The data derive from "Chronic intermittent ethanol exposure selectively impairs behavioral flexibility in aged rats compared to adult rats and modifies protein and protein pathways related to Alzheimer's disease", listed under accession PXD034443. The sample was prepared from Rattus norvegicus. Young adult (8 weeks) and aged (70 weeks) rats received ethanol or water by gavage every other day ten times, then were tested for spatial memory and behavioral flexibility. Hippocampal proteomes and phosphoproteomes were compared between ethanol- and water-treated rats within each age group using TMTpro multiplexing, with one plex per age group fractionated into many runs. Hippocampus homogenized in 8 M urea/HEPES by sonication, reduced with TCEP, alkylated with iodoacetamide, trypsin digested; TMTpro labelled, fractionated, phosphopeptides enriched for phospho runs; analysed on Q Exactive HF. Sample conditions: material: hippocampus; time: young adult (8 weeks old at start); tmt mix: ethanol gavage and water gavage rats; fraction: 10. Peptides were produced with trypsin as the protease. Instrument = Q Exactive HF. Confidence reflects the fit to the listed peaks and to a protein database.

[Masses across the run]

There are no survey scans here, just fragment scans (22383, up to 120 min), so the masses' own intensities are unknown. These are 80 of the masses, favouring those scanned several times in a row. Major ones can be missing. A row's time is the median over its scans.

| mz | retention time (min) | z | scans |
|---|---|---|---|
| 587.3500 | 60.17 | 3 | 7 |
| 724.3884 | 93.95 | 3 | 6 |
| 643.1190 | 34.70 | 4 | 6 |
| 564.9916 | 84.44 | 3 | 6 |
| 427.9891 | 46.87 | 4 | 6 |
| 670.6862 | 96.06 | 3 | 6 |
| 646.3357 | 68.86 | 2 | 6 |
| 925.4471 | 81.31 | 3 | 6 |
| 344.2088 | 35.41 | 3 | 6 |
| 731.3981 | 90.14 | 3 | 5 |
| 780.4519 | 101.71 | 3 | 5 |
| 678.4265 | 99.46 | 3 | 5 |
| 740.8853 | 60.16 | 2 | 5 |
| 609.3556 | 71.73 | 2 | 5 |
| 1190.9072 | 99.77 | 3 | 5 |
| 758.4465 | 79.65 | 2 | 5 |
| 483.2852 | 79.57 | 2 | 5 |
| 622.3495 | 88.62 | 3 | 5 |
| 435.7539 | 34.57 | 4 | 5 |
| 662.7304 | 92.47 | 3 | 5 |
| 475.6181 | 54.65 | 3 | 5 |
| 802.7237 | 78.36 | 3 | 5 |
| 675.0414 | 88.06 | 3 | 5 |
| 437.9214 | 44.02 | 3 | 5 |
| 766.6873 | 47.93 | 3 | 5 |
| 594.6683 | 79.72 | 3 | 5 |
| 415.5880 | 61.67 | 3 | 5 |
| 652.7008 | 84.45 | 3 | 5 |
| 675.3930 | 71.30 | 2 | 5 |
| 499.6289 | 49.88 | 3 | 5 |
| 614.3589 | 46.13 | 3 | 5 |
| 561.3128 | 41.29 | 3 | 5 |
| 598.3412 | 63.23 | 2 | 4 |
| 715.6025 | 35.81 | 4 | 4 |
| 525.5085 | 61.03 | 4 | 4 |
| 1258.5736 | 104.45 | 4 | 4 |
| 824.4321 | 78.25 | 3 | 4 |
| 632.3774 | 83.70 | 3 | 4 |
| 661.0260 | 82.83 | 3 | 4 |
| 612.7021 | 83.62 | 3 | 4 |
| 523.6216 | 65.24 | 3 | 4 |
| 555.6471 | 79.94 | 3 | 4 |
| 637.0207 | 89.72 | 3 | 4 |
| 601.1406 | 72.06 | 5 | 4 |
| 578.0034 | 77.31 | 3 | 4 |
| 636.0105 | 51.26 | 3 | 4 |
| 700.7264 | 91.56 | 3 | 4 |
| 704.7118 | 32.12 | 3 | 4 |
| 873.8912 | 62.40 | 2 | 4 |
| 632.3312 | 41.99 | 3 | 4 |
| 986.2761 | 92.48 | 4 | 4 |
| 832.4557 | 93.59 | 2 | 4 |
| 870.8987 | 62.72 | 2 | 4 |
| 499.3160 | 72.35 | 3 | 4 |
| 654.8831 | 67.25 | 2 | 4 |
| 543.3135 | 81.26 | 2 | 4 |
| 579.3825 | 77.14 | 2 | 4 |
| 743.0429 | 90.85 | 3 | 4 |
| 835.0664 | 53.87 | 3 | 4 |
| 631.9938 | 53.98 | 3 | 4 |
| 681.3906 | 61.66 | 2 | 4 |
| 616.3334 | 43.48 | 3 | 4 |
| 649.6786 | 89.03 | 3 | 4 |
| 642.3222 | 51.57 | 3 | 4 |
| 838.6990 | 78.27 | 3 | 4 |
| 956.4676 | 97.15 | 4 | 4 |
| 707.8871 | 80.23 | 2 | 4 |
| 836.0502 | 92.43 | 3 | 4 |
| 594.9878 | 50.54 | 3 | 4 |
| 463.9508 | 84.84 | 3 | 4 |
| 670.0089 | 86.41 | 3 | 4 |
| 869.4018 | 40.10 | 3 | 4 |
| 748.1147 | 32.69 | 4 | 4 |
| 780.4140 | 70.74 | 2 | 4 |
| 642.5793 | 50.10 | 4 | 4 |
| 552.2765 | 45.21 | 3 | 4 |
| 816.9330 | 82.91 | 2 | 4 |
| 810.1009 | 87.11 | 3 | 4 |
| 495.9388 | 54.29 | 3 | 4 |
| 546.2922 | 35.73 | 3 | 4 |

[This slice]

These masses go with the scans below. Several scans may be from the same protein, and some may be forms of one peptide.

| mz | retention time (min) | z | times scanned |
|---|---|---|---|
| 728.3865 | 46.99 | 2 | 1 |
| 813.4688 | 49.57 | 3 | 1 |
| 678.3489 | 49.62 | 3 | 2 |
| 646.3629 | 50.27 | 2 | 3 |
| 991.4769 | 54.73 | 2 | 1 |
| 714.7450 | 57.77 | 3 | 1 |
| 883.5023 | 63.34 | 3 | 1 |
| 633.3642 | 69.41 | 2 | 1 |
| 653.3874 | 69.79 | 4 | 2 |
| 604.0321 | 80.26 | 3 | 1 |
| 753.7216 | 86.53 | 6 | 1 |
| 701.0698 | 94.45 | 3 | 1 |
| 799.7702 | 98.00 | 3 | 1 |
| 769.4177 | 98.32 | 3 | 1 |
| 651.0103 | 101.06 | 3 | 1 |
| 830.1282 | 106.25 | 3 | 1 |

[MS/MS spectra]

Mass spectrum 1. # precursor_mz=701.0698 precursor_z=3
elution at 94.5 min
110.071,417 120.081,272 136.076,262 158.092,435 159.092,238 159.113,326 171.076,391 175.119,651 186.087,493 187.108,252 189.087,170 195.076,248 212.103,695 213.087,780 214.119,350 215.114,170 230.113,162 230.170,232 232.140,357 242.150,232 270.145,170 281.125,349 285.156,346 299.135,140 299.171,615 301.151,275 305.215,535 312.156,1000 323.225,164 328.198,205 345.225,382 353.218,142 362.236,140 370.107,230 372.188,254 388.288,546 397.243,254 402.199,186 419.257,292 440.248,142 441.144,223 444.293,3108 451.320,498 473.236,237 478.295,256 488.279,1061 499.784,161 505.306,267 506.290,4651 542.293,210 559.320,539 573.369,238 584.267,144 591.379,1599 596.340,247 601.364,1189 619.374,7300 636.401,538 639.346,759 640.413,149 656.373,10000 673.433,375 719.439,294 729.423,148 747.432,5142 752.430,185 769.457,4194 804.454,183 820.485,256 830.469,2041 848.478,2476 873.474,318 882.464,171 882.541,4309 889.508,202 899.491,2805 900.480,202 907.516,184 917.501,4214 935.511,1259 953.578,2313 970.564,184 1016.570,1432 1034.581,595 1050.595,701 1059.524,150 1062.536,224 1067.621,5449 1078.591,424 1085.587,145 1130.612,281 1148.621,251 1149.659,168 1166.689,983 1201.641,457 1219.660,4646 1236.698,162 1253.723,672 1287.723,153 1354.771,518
Peak assignments: 175.119 y1; 232.140 y2; 345.225 y3; 444.293 y4; 559.320 y5; 656.373 y6; 769.457 y7; 882.541 y8; 953.578 y9; 1067.621 y10; 1166.689 y11; 1253.723 y12; 1354.771 y13; 362.236 b1; 419.257 b2; 506.290 b3; 619.374 b4; 747.432 b5; 848.478 b6; 935.511 b7; 1034.581 b8; 1148.621 b9; 1219.660 b10; 158.092 y1-NH3; 215.114 y2-NH3; 328.198 y3-NH3; 542.293 y5-NH3; 639.346 y6-NH3; 752.430 y7-NH3; 1050.595 y10-NH3; 1149.659 y11-NH3; 1236.698 y12-NH3; 488.279 b3-H2O; 601.364 b4-H2O; 729.423 b5-H2O; 830.469 b6-H2O; 917.501 b7-H2O; 1016.570 b8-H2O; 1130.612 b9-H2O; 1201.641 b10-H2O; 478.295 a3; 591.379 a4; 719.439 a5; 820.485 a6; 907.516 a7; 159.113 internal SV-CO; 171.076 internal TS-H2O; 186.087 internal NA; 187.108 internal SV; 189.087 internal TS; 212.103 internal QT-H2O; 213.087 internal PD; 214.119 internal VN; 230.113 internal QT; 242.150 internal IQ; 285.156 internal VNA; 299.171 internal NAL; 301.151 internal SVN; 312.156 internal PDV; 372.188 internal SVNA; 402.199 internal TSVN; 305.215 intact tag
Best hit: (+304.21)-GGSIQTSVNALIPDVLGR
ID confidence: very high
From: T-complex protein 1 subunit eta (Cct7, A0A8I6AR12)

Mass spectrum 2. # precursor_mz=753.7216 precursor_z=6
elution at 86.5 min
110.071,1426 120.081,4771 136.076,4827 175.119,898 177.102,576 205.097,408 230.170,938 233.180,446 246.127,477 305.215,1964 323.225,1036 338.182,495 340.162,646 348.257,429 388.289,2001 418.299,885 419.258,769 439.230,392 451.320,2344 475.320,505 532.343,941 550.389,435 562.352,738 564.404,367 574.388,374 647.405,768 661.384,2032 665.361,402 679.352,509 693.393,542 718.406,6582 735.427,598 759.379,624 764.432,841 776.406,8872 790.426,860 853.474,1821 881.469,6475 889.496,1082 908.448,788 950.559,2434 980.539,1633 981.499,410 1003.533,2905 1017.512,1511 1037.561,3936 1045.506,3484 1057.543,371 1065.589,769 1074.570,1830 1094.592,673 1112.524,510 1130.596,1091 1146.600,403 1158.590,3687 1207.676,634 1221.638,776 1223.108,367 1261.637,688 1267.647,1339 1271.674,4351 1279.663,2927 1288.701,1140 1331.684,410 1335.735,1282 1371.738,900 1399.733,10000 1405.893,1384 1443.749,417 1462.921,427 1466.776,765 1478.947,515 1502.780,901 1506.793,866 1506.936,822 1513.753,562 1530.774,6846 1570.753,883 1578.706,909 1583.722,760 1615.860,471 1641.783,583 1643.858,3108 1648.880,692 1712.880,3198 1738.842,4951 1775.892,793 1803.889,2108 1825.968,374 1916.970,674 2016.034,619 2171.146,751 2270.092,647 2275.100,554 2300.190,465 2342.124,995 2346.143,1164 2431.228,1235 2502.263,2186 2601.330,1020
Peak assignments: 451.320 y1; 950.559 y5; 1065.589 y6; 1267.647 y8; 1570.753 y11; 1641.783 y12; 1738.842 y13; 2171.146 y14; 2300.190 y15; 2431.228 y16; 2502.263 y17; 2601.330 y18; 908.448 b5; 1045.506 b6; 1158.590 b7; 1271.674 b8; 1399.733 b9; 1530.774 b10; 1643.858 b11; 1803.889 b12; 1916.970 b13; 2016.034 b14; 562.352 y2-H2O; 1094.592 b7-CH4SO; 1207.676 b8-CH4SO; 1335.735 b9-CH4SO; 1466.776 b10-CH4SO; 1513.753 b10-NH3; 1017.512 a6; 1130.596 a7; 1371.738 a9; 1502.780 a10; 1615.860 a11; 1775.892 a12; 693.393 internal MEK(+304.21); 764.432 internal AMEK(+304.21); 110.071 H immonium; 305.215 intact tag
Best hit: (+304.21)-DVM(+15.99)QNHLLQMLC(+57.02)LVAMEK(+304.21)PASTDSDDVRDEK(+304.21)
ID confidence: very high
From: Glucose-6-phosphate 1-dehydrogenase (G6pdx, P05370)

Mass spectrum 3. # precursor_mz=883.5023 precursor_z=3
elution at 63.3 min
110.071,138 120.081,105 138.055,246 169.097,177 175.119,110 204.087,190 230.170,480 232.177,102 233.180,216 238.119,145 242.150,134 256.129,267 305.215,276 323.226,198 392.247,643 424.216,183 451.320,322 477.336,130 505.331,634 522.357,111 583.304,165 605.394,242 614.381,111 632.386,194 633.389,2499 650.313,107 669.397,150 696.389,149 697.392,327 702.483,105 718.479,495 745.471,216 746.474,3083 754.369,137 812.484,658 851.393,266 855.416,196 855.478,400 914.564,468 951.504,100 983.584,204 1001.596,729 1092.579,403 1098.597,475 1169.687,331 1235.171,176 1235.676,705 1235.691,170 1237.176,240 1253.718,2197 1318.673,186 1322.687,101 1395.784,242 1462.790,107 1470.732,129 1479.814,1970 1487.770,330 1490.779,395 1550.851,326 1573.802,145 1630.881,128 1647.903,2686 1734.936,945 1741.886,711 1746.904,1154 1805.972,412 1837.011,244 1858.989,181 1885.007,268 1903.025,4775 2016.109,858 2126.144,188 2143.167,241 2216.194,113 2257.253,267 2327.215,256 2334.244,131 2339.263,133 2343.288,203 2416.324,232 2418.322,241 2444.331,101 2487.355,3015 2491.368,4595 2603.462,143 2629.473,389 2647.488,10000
Peak assignments: 451.320 y1; 614.381 y2; 812.484 y4; 1253.718 y8; 1479.814 y10; 1550.851 y11; 1647.903 y12; 1734.936 y13; 1805.972 y14; 1903.025 y15; 2016.109 y16; 2257.253 y18; 392.247 b1; 505.331 b2; 633.389 b3; 746.474 b4; 914.564 b6; 1001.596 b7; 1169.687 b9; 1395.784 b11; 1837.011 b15; 1462.790 y10-NH3; 1630.881 y12-NH3; 1885.007 y15-H2O; 2126.144 y17-H2O; 983.584 b7-H2O; 477.336 a2; 605.394 a3; 718.479 a4; 169.097 internal PA; 238.119 internal PAS-H2O; 242.150 internal LQ; 256.129 internal PAS; 424.216 internal PASPA; 305.215 intact tag
Best hit: (+304.21)-SLQLPASPAPEPSTRPTYK(+304.21)
ID confidence: very high
From: Pleckstrin homology domain containing A6 (Plekha6, A0A8I6AI30)

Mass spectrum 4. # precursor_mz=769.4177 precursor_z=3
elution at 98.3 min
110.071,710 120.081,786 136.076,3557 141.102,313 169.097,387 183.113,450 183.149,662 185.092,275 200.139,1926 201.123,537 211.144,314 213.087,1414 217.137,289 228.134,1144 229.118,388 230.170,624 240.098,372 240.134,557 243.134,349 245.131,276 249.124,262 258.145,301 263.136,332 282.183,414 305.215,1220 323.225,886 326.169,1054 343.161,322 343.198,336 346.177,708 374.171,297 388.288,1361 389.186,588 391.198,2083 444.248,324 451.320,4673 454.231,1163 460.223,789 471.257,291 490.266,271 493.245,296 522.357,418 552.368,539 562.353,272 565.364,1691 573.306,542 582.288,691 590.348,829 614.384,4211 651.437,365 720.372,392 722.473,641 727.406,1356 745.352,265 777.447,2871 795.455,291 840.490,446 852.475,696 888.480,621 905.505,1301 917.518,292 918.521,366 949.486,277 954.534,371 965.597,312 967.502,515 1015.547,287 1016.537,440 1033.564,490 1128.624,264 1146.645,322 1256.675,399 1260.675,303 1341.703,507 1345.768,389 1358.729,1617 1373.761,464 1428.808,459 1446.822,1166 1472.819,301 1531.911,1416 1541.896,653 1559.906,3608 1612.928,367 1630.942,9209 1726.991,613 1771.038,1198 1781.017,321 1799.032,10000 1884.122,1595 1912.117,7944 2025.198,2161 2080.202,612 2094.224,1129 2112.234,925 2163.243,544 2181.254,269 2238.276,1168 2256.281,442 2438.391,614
Peak assignments: 451.320 y1; 614.384 y2; 777.447 y3; 905.505 y4; 1033.564 y5; 1146.645 y6; 1358.729 y8; 228.134 b2; 391.198 b3; 490.266 b4; 888.480 y4-NH3; 1016.537 y5-NH3; 1341.703 y8-NH3; 727.406 y9-H2O 2+; 374.171 b3-NH3; 573.306 b5-H2O; 720.372 b6-H2O; 200.139 a2; 326.169 internal IPD; 346.177 internal TFP; 454.231 internal PDLQ; 582.288 internal PDLQQ; 745.352 internal PDLQQY; 120.081 F immonium; 136.076 Y immonium; 305.215 intact tag
Best hit: NLYVTFPIPDLQQYYK(+304.21)
ID confidence: very high
From: Insulin-degrading enzyme (Ide, P35559)

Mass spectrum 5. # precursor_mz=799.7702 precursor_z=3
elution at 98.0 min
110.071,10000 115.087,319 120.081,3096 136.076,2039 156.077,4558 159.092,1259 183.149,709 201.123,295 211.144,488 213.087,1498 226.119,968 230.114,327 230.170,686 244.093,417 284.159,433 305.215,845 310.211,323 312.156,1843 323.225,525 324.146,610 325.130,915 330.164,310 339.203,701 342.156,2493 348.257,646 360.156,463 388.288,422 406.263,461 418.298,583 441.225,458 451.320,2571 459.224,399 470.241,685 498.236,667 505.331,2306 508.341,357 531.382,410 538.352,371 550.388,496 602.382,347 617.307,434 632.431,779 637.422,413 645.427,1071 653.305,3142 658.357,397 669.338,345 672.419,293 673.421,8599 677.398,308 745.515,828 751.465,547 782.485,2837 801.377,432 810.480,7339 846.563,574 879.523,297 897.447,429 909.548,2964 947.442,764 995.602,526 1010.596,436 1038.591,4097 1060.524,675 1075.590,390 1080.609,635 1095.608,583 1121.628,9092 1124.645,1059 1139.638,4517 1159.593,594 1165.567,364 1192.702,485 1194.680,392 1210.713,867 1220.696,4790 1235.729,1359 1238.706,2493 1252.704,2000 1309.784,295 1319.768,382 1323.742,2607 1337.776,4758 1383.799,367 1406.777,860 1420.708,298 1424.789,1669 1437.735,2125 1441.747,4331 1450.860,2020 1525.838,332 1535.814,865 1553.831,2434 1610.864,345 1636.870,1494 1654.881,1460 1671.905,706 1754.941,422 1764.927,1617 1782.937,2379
Peak assignments: 156.077 y1; 342.156 y2; 441.225 y3; 653.305 y5; 947.442 y7; 1060.524 y8; 1159.593 y9; 406.263 b1; 505.331 b2; 602.382 b3; 673.421 b4; 810.480 b5; 909.548 b6; 1038.591 b7; 1139.638 b8; 1238.706 b9; 1337.776 b10; 1450.860 b11; 324.146 y2-H2O; 1220.696 b9-H2O; 1319.768 b10-H2O; 645.427 a4; 782.485 a5; 1010.596 a7; 1210.713 a9; 1309.784 a10; 201.123 internal TV; 213.087 internal PD; 312.156 internal PDV; 330.164 internal VET; 360.156 internal FPD; 459.224 internal FPDV; 498.236 internal PDVW; 110.071 H immonium; 120.081 F immonium; 159.092 W immonium; 305.215 intact tag
Best hit: (+304.21)-TVPAHVETVVLFFPDVWH
ID confidence: very high
From: Cell division cycle and apoptosis regulator protein 1 (Ccar1, D4A2P1)

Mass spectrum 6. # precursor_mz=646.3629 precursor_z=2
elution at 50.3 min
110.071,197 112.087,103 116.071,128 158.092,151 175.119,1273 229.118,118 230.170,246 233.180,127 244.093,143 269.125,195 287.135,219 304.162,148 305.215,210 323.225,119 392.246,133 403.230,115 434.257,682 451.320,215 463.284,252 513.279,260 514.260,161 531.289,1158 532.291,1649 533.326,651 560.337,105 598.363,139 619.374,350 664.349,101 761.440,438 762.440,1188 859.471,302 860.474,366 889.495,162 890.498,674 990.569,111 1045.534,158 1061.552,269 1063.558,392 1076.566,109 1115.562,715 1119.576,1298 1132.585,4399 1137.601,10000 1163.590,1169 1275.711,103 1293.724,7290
Peak assignments: 175.119 y1; 304.162 y2; 403.230 y3; 531.289 y4; 434.257 b1; 533.326 b2; 761.440 b4; 889.495 b5; 158.092 y1-NH3; 287.135 y2-NH3; 513.279 y4-H2O; 514.260 y4-NH3; 112.087 R-NH3 immonium; 305.215 intact tag
Best hit: (+304.21)-EVLDQVER
ID confidence: high
From: Proto-oncogene tyrosine-protein kinase Src (Src, Q9WUD9)

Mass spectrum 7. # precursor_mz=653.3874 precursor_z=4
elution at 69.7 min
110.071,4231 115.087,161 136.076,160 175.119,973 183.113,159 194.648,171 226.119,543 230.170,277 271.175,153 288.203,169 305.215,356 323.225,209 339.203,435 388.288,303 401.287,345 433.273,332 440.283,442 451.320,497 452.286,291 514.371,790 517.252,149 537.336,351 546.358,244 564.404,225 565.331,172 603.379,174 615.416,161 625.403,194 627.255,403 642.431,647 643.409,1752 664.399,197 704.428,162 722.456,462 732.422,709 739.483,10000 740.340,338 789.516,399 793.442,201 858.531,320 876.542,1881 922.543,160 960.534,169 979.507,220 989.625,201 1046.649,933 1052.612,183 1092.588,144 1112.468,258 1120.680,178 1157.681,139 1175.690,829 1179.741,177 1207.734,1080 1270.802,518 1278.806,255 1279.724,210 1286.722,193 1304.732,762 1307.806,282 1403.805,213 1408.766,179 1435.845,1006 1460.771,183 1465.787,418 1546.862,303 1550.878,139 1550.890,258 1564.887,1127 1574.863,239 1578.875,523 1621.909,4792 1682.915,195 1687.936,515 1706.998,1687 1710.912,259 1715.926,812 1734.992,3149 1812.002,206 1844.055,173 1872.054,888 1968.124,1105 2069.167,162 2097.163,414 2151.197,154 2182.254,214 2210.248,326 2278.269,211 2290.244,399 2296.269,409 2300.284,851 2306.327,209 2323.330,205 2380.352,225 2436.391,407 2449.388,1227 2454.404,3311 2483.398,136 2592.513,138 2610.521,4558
Peak assignments: 175.119 y1; 288.203 y2; 401.287 y3; 514.371 y4; 642.431 y5; 739.483 y6; 876.542 y7; 989.625 y8; 1046.649 y9; 1175.690 y10; 1304.732 y11; 1403.805 y12; 1207.734 b5; 1435.845 b7; 1564.887 b8; 1621.909 b9; 1734.992 b10; 1872.054 b11; 2097.163 b13; 2210.248 b14; 2323.330 b15; 271.175 y2-NH3; 625.403 y5-NH3; 722.456 y6-NH3; 1157.681 y10-H2O; 1286.722 y11-H2O; 1179.741 a5; 1706.998 a10; 1844.055 a11; 2069.167 a13; 2182.254 a14; 2610.521 parent; 226.119 internal PQ; 339.203 internal PQI; 452.286 internal PQII; 110.071 H immonium; 136.076 Y immonium; 305.215 intact tag
Best hit: (+304.21)-Q(-17.03)VK(+304.21)PYVEEGLHPQIIIR
ID confidence: very low
From: T-complex protein 1 subunit eta (Cct7, A0A8I6AR12), if the peptide is right

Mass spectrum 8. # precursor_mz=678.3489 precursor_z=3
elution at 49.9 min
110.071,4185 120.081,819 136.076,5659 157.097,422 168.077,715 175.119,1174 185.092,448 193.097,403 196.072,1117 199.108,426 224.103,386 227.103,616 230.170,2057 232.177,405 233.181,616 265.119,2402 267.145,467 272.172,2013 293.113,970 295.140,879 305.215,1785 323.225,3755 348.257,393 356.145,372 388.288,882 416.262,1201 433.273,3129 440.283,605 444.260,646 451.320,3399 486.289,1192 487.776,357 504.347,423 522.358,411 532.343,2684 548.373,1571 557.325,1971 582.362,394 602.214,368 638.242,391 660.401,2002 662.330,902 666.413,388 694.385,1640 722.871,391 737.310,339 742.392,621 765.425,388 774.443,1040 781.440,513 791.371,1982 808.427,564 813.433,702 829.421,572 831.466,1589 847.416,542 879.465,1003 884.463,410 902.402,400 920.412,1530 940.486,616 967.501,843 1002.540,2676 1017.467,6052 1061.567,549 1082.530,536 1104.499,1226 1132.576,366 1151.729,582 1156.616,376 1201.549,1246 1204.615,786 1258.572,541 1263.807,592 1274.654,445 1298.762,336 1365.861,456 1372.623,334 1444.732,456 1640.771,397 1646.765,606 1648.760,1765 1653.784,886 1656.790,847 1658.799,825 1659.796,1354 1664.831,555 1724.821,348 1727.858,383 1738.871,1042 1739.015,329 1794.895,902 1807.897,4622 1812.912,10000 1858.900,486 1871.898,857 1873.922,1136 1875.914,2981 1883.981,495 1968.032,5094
Peak assignments: 175.119 y1; 416.262 y3; 662.330 y5; 791.371 y6; 920.412 y7; 1017.467 y8; 1104.499 y9; 1201.549 y10; 1258.572 y11; 1372.623 y12; 433.273 b1; 532.343 b2; 660.401 b3; 774.443 b4; 831.466 b5; 902.402 y7-H2O; 504.347 a2; 356.145 internal PEE; 602.214 internal PEEMD; 305.215 intact tag
Best hit: (+304.21)-QVQNGPSPEEMDIQR as its M+1 isotope
ID confidence: high
From: Ena/VASP-like protein (Evl, O08719)

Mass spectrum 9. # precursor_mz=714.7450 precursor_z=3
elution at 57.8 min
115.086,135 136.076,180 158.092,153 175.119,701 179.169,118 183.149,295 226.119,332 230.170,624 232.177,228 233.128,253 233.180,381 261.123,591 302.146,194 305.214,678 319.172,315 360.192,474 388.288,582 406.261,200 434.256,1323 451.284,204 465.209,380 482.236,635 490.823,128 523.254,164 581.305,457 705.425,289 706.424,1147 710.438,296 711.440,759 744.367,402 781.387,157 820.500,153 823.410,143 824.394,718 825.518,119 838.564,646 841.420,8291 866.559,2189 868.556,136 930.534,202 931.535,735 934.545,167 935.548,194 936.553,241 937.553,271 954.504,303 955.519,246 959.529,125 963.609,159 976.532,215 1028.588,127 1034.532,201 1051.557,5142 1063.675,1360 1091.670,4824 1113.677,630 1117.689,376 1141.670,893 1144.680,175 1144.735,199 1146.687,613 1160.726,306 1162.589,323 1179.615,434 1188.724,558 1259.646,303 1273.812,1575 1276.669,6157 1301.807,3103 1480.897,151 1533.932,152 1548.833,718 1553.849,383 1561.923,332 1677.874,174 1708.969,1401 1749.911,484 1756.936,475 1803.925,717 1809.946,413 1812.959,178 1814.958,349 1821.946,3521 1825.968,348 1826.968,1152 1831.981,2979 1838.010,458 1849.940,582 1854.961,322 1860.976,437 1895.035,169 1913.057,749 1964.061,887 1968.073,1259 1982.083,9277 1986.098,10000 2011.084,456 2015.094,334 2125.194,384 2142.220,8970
Peak assignments: 175.119 y1; 319.172 y3; 482.236 y4; 581.305 y5; 744.367 y6; 841.420 y7; 954.504 y8; 1051.557 y9; 1179.615 y10; 1276.669 y11; 1708.969 y12; 434.256 b1; 866.559 b2; 963.609 b3; 1091.670 b4; 1188.724 b5; 1301.807 b6; 1561.923 b8; 158.092 y1-NH3; 302.146 y3-NH3; 465.209 y4-NH3; 823.410 y7-H2O; 824.394 y7-NH3; 1034.532 y9-NH3; 1162.589 y10-NH3; 1259.646 y11-NH3; 406.261 a1; 838.564 a2; 1063.675 a4; 1160.726 a5; 1273.812 a6; 1533.932 a8; 2142.220 parent; 226.119 internal PQ; 233.128 internal PY-CO; 261.123 internal PY; 360.192 internal PYV; 523.254 internal PYVY; 136.076 Y immonium; 305.214 intact tag
Best hit: (+304.21)-EK(+304.21)PQPIPYVYGSR
ID confidence: very high
From: Glucose-6-phosphate 1-dehydrogenase (G6pdx, P05370)

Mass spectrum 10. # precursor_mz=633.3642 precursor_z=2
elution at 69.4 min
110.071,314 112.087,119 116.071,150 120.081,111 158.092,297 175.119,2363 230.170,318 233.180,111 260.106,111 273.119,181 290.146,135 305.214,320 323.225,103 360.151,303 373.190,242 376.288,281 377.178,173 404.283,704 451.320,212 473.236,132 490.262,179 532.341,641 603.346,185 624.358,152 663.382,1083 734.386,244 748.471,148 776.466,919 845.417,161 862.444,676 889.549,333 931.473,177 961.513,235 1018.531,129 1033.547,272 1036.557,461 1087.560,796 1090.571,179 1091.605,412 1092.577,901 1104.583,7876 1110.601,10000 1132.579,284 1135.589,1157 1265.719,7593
Peak assignments: 175.119 y1; 290.146 y2; 377.178 y3; 490.262 y4; 603.346 y5; 734.386 y6; 862.444 y7; 404.283 b1; 532.341 b2; 663.382 b3; 776.466 b4; 889.549 b5; 1091.605 b7; 158.092 y1-NH3; 273.119 y2-NH3; 360.151 y3-NH3; 473.236 y4-NH3; 845.417 y7-NH3; 376.288 a1; 748.471 a4; 624.358 parent-H2O 2+; 1265.719 parent; 373.190 internal QML; 112.087 R-NH3 immonium; 305.214 intact tag
Best hit: (+304.21)-VQMLLSDR
ID confidence: very high
From: Pre-mRNA-processing-splicing factor 8 (Prpf8, G3V6H2)

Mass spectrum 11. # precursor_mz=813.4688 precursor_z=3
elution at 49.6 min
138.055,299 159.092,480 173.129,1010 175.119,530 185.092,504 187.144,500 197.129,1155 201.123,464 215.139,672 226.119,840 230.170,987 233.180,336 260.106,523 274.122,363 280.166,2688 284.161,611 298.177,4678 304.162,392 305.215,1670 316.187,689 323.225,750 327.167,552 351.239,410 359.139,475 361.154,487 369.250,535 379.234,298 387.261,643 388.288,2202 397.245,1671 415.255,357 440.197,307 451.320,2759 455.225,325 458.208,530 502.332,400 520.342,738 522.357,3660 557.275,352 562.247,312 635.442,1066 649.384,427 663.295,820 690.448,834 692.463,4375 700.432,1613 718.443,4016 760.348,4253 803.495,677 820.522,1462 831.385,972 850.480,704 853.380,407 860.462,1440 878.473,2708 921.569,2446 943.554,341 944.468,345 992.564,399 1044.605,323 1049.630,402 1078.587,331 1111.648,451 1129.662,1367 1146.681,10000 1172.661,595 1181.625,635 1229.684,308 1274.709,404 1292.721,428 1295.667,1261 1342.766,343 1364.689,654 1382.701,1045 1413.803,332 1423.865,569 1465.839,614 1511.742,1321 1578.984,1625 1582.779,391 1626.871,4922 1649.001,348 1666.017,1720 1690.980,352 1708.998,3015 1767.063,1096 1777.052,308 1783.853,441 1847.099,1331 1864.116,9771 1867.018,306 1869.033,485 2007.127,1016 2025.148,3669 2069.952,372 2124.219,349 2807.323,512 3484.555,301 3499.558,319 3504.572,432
Peak assignments: 451.320 y1; 522.357 y2; 635.442 y3; 692.463 y4; 820.522 y5; 921.569 y6; 1049.630 y7; 1146.681 y8; 1578.984 y9; 1666.017 y10; 1767.063 y11; 1864.116 y12; 215.139 b2; 316.187 b3; 415.255 b4; 1292.721 b9; 803.495 y5-NH3; 1129.662 y8-NH3; 1649.001 y10-NH3; 1847.099 y12-NH3; 2007.127 y13-NH3; 197.129 b2-H2O; 298.177 b3-H2O; 397.245 b4-H2O; 557.275 b5-H2O; 1274.709 b9-H2O; 187.144 a2; 387.261 a4; 173.129 internal TV-CO; 201.123 internal TV; 226.119 internal PQ; 260.106 internal VC(+57.02); 327.167 internal PQT; 359.139 internal C(+57.02)PT; 361.154 internal TVC(+57.02); 455.225 internal PQTQ; 458.208 internal TVC(+57.02)P; 502.332 internal SK(+304.21)-H2O; 520.342 internal SK(+304.21); 718.443 internal PTSK(+304.21); 943.554 internal PTSK(+304.21)PQ; 305.215 intact tag
Best hit: LTTVC(+57.02)PTSK(+304.21)PQTQGLAK(+304.21)
ID confidence: very high
From: Proto-oncogene tyrosine-protein kinase Src (Src, Q9WUD9)

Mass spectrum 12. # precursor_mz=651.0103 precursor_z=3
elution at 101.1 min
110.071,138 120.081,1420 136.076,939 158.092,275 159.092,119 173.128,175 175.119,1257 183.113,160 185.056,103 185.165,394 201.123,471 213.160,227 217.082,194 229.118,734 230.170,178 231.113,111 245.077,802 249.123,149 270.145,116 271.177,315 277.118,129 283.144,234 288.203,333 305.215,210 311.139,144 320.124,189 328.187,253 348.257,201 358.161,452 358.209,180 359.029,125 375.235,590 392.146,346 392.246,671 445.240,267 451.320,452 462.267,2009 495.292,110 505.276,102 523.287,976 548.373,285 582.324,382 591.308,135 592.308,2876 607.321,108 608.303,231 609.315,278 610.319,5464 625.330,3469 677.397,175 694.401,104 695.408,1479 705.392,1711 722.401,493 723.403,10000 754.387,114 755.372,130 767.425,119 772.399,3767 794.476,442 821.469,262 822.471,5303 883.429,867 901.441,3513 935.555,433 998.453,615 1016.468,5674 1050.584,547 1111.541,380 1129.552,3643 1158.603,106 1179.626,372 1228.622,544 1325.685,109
Peak assignments: 175.119 y1; 288.203 y2; 375.235 y3; 462.267 y4; 625.330 y5; 772.399 y6; 901.441 y7; 1016.468 y8; 1129.552 y9; 1228.622 y10; 392.246 b1; 523.287 b2; 610.319 b3; 723.403 b4; 822.471 b5; 935.555 b6; 1050.584 b7; 1179.626 b8; 158.092 y1-NH3; 271.177 y2-NH3; 358.209 y3-NH3; 445.240 y4-NH3; 607.321 y5-H2O; 608.303 y5-NH3; 754.387 y6-H2O; 755.372 y6-NH3; 883.429 y7-H2O; 998.453 y8-H2O; 1111.541 y9-H2O; 505.276 b2-H2O; 592.308 b3-H2O; 705.392 b4-H2O; 495.292 a2; 582.324 a3; 695.408 a4; 794.476 a5; 173.128 internal SL-CO; 183.113 internal SL-H2O; 185.165 internal LV-CO; 201.123 internal SL; 213.160 internal LV; 217.082 internal DE-CO; 229.118 internal LD; 245.077 internal DE; 249.123 internal EF-CO; 277.118 internal EF; 283.144 internal FY-CO; 311.139 internal FY; 328.187 internal VLD; 358.161 internal LDE; 392.146 internal DEF; 120.081 F immonium; 136.076 Y immonium; 305.215 intact tag
Best hit: (+304.21)-SMSLVLDEFYSSLR
ID confidence: very high
From: GPN-loop GTPase (Gpn1, A0A8I6ATM7)

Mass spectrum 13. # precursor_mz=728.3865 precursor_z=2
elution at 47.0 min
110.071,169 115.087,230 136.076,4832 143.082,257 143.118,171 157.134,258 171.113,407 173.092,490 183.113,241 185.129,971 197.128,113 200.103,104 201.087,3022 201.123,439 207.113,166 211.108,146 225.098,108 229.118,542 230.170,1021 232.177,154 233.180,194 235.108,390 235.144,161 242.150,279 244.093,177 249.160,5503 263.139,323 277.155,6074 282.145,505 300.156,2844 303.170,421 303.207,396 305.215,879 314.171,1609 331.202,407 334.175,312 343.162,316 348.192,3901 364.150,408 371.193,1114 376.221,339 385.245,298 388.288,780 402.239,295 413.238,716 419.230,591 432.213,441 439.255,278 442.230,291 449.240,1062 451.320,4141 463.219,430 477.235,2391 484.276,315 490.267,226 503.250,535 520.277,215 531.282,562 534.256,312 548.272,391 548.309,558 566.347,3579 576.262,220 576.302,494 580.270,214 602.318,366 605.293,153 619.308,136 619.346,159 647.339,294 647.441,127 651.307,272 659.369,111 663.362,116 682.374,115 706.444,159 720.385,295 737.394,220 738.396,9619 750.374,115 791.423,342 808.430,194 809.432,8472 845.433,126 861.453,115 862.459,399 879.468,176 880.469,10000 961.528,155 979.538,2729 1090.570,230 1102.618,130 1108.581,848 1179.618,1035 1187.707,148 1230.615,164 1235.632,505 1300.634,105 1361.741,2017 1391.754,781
Peak assignments: 451.320 y1; 566.347 y2; 738.396 y4; 809.432 y5; 880.469 y6; 979.538 y7; 1108.581 y8; 1179.618 y9; 277.155 b2; 348.192 b3; 477.235 b4; 576.302 b5; 647.339 b6; 663.362 y3-H2O; 720.385 y4-H2O; 791.423 y5-H2O; 862.459 y6-H2O; 961.528 y7-H2O; 1090.570 y8-H2O; 249.160 a2; 449.240 a4; 548.309 a5; 619.346 a6; 115.087 internal AA-CO; 143.082 internal AA; 143.118 internal VA-CO; 157.134 internal LA-CO; 171.113 internal VA; 173.092 internal AE-CO; 185.129 internal LA; 200.103 internal AAG; 201.087 internal AE; 201.123 internal EV-CO; 211.108 internal EV-H2O; 229.118 internal EV; 242.150 internal VAA; 244.093 internal AGD; 282.145 internal AEV-H2O; 300.156 internal AEV; 314.171 internal LAE; 371.193 internal AEVA; 413.238 internal LAEV; 136.076 Y immonium; 305.215 intact tag
Best hit: YLAEVAAGDDK(+304.21)
ID confidence: very high
From: 14-3-3 protein zeta/delta (Ywhaz, P63102)

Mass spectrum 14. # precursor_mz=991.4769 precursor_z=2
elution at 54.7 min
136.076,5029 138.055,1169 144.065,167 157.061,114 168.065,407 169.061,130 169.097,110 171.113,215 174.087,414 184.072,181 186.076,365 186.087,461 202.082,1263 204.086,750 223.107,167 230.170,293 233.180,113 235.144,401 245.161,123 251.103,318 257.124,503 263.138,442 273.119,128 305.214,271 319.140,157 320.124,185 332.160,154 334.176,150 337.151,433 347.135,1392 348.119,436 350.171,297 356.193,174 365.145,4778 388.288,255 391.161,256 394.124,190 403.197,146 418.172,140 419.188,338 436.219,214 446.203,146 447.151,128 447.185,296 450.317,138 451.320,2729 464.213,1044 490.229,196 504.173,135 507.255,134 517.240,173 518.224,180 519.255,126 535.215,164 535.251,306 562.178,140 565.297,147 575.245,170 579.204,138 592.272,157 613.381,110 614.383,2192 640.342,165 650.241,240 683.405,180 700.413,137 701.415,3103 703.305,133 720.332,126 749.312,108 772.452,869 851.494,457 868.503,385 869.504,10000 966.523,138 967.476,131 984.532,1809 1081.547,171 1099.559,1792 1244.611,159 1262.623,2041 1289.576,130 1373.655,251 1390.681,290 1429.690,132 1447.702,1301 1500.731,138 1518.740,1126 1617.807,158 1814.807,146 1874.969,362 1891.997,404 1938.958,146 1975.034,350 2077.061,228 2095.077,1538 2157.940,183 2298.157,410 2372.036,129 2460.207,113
Peak assignments: 451.320 y1; 614.383 y2; 701.415 y3; 772.452 y4; 869.504 y5; 984.532 y6; 1099.559 y7; 1262.623 y8; 1390.681 y9; 1447.702 y10; 1518.740 y11; 1617.807 y12; 202.082 b2; 365.145 b3; 464.213 b4; 535.251 b5; 592.272 b6; 720.332 b7; 683.405 y3-H2O; 851.494 y5-H2O; 966.523 y6-H2O; 1081.547 y7-H2O; 1244.611 y8-H2O; 1373.655 y9-NH3; 1429.690 y10-H2O; 1500.731 y11-H2O; 184.072 b2-H2O; 347.135 b3-H2O; 348.119 b3-NH3; 446.203 b4-H2O; 447.185 b4-NH3; 517.240 b5-H2O; 518.224 b5-NH3; 575.245 b6-NH3; 703.305 b7-NH3; 174.087 a2; 337.151 a3; 436.219 a4; 507.255 a5; 169.097 internal PA; 171.113 internal VA; 186.087 internal GQ; 223.107 internal SY-CO; 235.144 internal YV-CO; 251.103 internal SY; 257.124 internal AGQ; 263.138 internal YV; 332.160 internal SYV-H2O; 334.176 internal YVA; 350.171 internal SYV; 356.193 internal VAGQ; 394.124 internal YDD; 136.076 Y immonium; 305.214 intact tag
Best hit: NSYVAGQYDDPASYK(+304.21)
ID confidence: very high
From: Glucose-6-phosphate 1-dehydrogenase (G6pdx, P05370)

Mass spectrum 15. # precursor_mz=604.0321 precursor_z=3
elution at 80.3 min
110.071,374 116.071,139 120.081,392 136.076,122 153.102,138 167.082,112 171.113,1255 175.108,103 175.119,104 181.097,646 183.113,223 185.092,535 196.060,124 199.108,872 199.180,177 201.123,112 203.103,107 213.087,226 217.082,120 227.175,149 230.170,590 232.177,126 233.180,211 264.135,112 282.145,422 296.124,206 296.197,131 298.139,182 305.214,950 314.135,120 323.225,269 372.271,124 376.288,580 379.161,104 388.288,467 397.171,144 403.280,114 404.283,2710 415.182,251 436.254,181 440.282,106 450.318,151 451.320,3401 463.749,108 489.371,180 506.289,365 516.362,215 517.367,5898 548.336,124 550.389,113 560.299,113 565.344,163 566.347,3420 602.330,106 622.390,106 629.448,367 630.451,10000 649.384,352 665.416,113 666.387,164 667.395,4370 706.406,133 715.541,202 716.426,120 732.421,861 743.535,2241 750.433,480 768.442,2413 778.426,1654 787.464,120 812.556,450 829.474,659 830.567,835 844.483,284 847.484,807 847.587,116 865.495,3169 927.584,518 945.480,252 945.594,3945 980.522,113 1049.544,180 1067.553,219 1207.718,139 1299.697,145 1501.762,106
Peak assignments: 451.320 y1; 566.347 y2; 667.395 y3; 768.442 y4; 865.495 y5; 980.522 y6; 1067.553 y7; 404.283 b1; 517.367 b2; 630.451 b3; 743.535 b4; 830.567 b5; 945.594 b6; 548.336 y2-H2O; 649.384 y3-H2O; 750.433 y4-H2O; 847.484 y5-H2O; 1049.544 y7-H2O; 812.556 b5-H2O; 927.584 b6-H2O; 376.288 a1; 489.371 a2; 715.541 a4; 171.113 internal PT-CO; 175.108 internal TT-CO; 181.097 internal PT-H2O; 183.113 internal IS-H2O; 185.092 internal DP-CO; 199.108 internal PT; 199.180 internal LL-CO; 201.123 internal IS; 203.103 internal TT; 213.087 internal DP; 217.082 internal TD; 227.175 internal LL; 296.124 internal DPT-H2O; 314.135 internal DPT; 415.182 internal DPTT; 305.214 intact tag
Best hit: (+304.21)-VLLISDPTTDK(+304.21)
ID confidence: very high
From: Insulin-degrading enzyme (Ide, P35559)

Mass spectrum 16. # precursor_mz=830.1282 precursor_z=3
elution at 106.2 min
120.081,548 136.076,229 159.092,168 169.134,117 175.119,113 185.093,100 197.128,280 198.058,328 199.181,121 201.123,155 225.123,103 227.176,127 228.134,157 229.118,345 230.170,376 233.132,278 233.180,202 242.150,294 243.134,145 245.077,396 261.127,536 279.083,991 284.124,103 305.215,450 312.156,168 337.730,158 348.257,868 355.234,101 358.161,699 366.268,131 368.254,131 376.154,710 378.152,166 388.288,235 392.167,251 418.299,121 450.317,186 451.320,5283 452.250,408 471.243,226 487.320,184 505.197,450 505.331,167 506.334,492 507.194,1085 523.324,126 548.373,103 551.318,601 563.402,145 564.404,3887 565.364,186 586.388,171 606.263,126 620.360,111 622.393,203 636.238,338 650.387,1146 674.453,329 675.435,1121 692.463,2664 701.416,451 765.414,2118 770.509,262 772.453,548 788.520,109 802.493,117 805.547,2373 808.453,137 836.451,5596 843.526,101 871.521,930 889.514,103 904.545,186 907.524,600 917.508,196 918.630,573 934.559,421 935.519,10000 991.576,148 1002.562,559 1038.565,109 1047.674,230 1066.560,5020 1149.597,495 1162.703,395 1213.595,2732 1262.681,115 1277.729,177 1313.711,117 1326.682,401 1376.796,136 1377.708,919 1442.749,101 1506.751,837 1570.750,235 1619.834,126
Peak assignments: 451.320 y1; 564.404 y2; 692.463 y3; 805.547 y4; 918.630 y5; 1047.674 y6; 1162.703 y7; 452.250 b1; 551.318 b2; 650.387 b3; 765.414 b4; 836.451 b5; 935.519 b6; 1066.560 b7; 1213.595 b8; 1326.682 b9; 1570.750 b11; 674.453 y3-H2O; 675.435 y3-NH3; 788.520 y4-NH3; 487.320 b2-CH4SO; 586.388 b3-CH4SO; 701.416 b4-CH4SO; 772.453 b5-CH4SO; 871.521 b6-CH4SO; 917.508 b6-H2O; 1002.562 b7-CH4SO; 1149.597 b8-CH4SO; 1262.681 b9-CH4SO; 1377.708 b10-CH4SO; 1506.751 b11-CH4SO; 1619.834 b12-CH4SO; 523.324 a2; 622.393 a3; 808.453 a5; 907.524 a6; 1038.565 a7; 199.181 internal LL-CO; 201.123 internal LD-CO; 225.123 internal EL-H2O; 227.176 internal LL; 229.118 internal LD; 233.132 internal M(+15.99)L-CO; 242.150 internal LQ; 243.134 internal EL; 245.077 internal DE; 261.127 internal M(+15.99)L; 279.083 internal MM(+15.99); 355.234 internal LLQ; 358.161 internal LDE; 376.154 internal M(+15.99)LD; 378.152 internal VMM(+15.99); 392.167 internal MM(+15.99)L; 471.243 internal LDEL; 505.197 internal M(+15.99)LDE; 507.194 internal MM(+15.99)LD; 305.215 intact tag
Best hit: (+304.21)-M(+15.99)VVDAVMM(+15.99)LDELLQLK(+304.21)
ID confidence: very high
From: T-complex protein 1 subunit eta (Cct7, A0A8I6AR12)

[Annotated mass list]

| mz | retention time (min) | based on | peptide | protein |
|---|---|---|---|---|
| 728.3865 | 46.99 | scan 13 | YLAEVAAGDDK(+304.21) | Ywhaz |
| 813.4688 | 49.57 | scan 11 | LTTVC(+57.02)PTSK(+304.21)PQTQGLAK(+304.21) | Src |
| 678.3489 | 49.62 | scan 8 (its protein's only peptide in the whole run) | (+304.21)-QVQNGPSPEEMDIQR as its M+1 isotope | Evl (rests on one peptide) |
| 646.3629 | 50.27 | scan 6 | (+304.21)-EVLDQVER | Src |
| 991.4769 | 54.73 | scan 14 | NSYVAGQYDDPASYK(+304.21) | G6pdx |
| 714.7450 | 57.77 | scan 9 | (+304.21)-EK(+304.21)PQPIPYVYGSR | G6pdx |
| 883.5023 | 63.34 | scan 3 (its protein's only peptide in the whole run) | (+304.21)-SLQLPASPAPEPSTRPTYK(+304.21) | Plekha6 (rests on one peptide) |
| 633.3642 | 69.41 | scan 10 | (+304.21)-VQMLLSDR | Prpf8 |
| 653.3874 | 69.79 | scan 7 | (+304.21)-Q(-17.03)VK(+304.21)PYVEEGLHPQIIIR (only a guess) | Cct7, if the peptide is right |
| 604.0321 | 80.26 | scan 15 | (+304.21)-VLLISDPTTDK(+304.21) | Ide |
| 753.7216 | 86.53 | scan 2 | (+304.21)-DVM(+15.99)QNHLLQMLC(+57.02)LVAMEK(+304.21)PASTDSDDVRDEK(+304.21) | G6pdx |
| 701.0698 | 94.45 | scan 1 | (+304.21)-GGSIQTSVNALIPDVLGR | Cct7 |
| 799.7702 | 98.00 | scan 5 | (+304.21)-TVPAHVETVVLFFPDVWH | Ccar1 |
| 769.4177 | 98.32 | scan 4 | NLYVTFPIPDLQQYYK(+304.21) | Ide |
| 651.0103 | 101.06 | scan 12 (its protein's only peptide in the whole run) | (+304.21)-SMSLVLDEFYSSLR | Gpn1 (rests on one peptide) |
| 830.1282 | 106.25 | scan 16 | (+304.21)-M(+15.99)VVDAVMM(+15.99)LDELLQLK(+304.21) | Cct7 |

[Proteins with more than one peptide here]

- Scans 1 and 16: 2 peptides of T-complex protein 1 subunit eta (Cct7, A0A8I6AR12). These scans cover residues 178-193 and 327-344 of its 544 residues. Scan 7 may belong here too.
- Scans 2, 9 and 14: 3 peptides of Glucose-6-phosphate 1-dehydrogenase (G6pdx, P05370). These scans cover residues 105-119, 258-288 and 475-487 of its 515 residues.
- Scans 4 and 15: 2 peptides of Insulin-degrading enzyme (Ide, P35559). These scans cover residues 75-85 and 312-327 of its 1019 residues.
- Scans 6 and 11: 2 peptides of Proto-oncogene tyrosine-protein kinase Src (Src, Q9WUD9). These scans cover residues 244-260 and 473-480 of its 536 residues.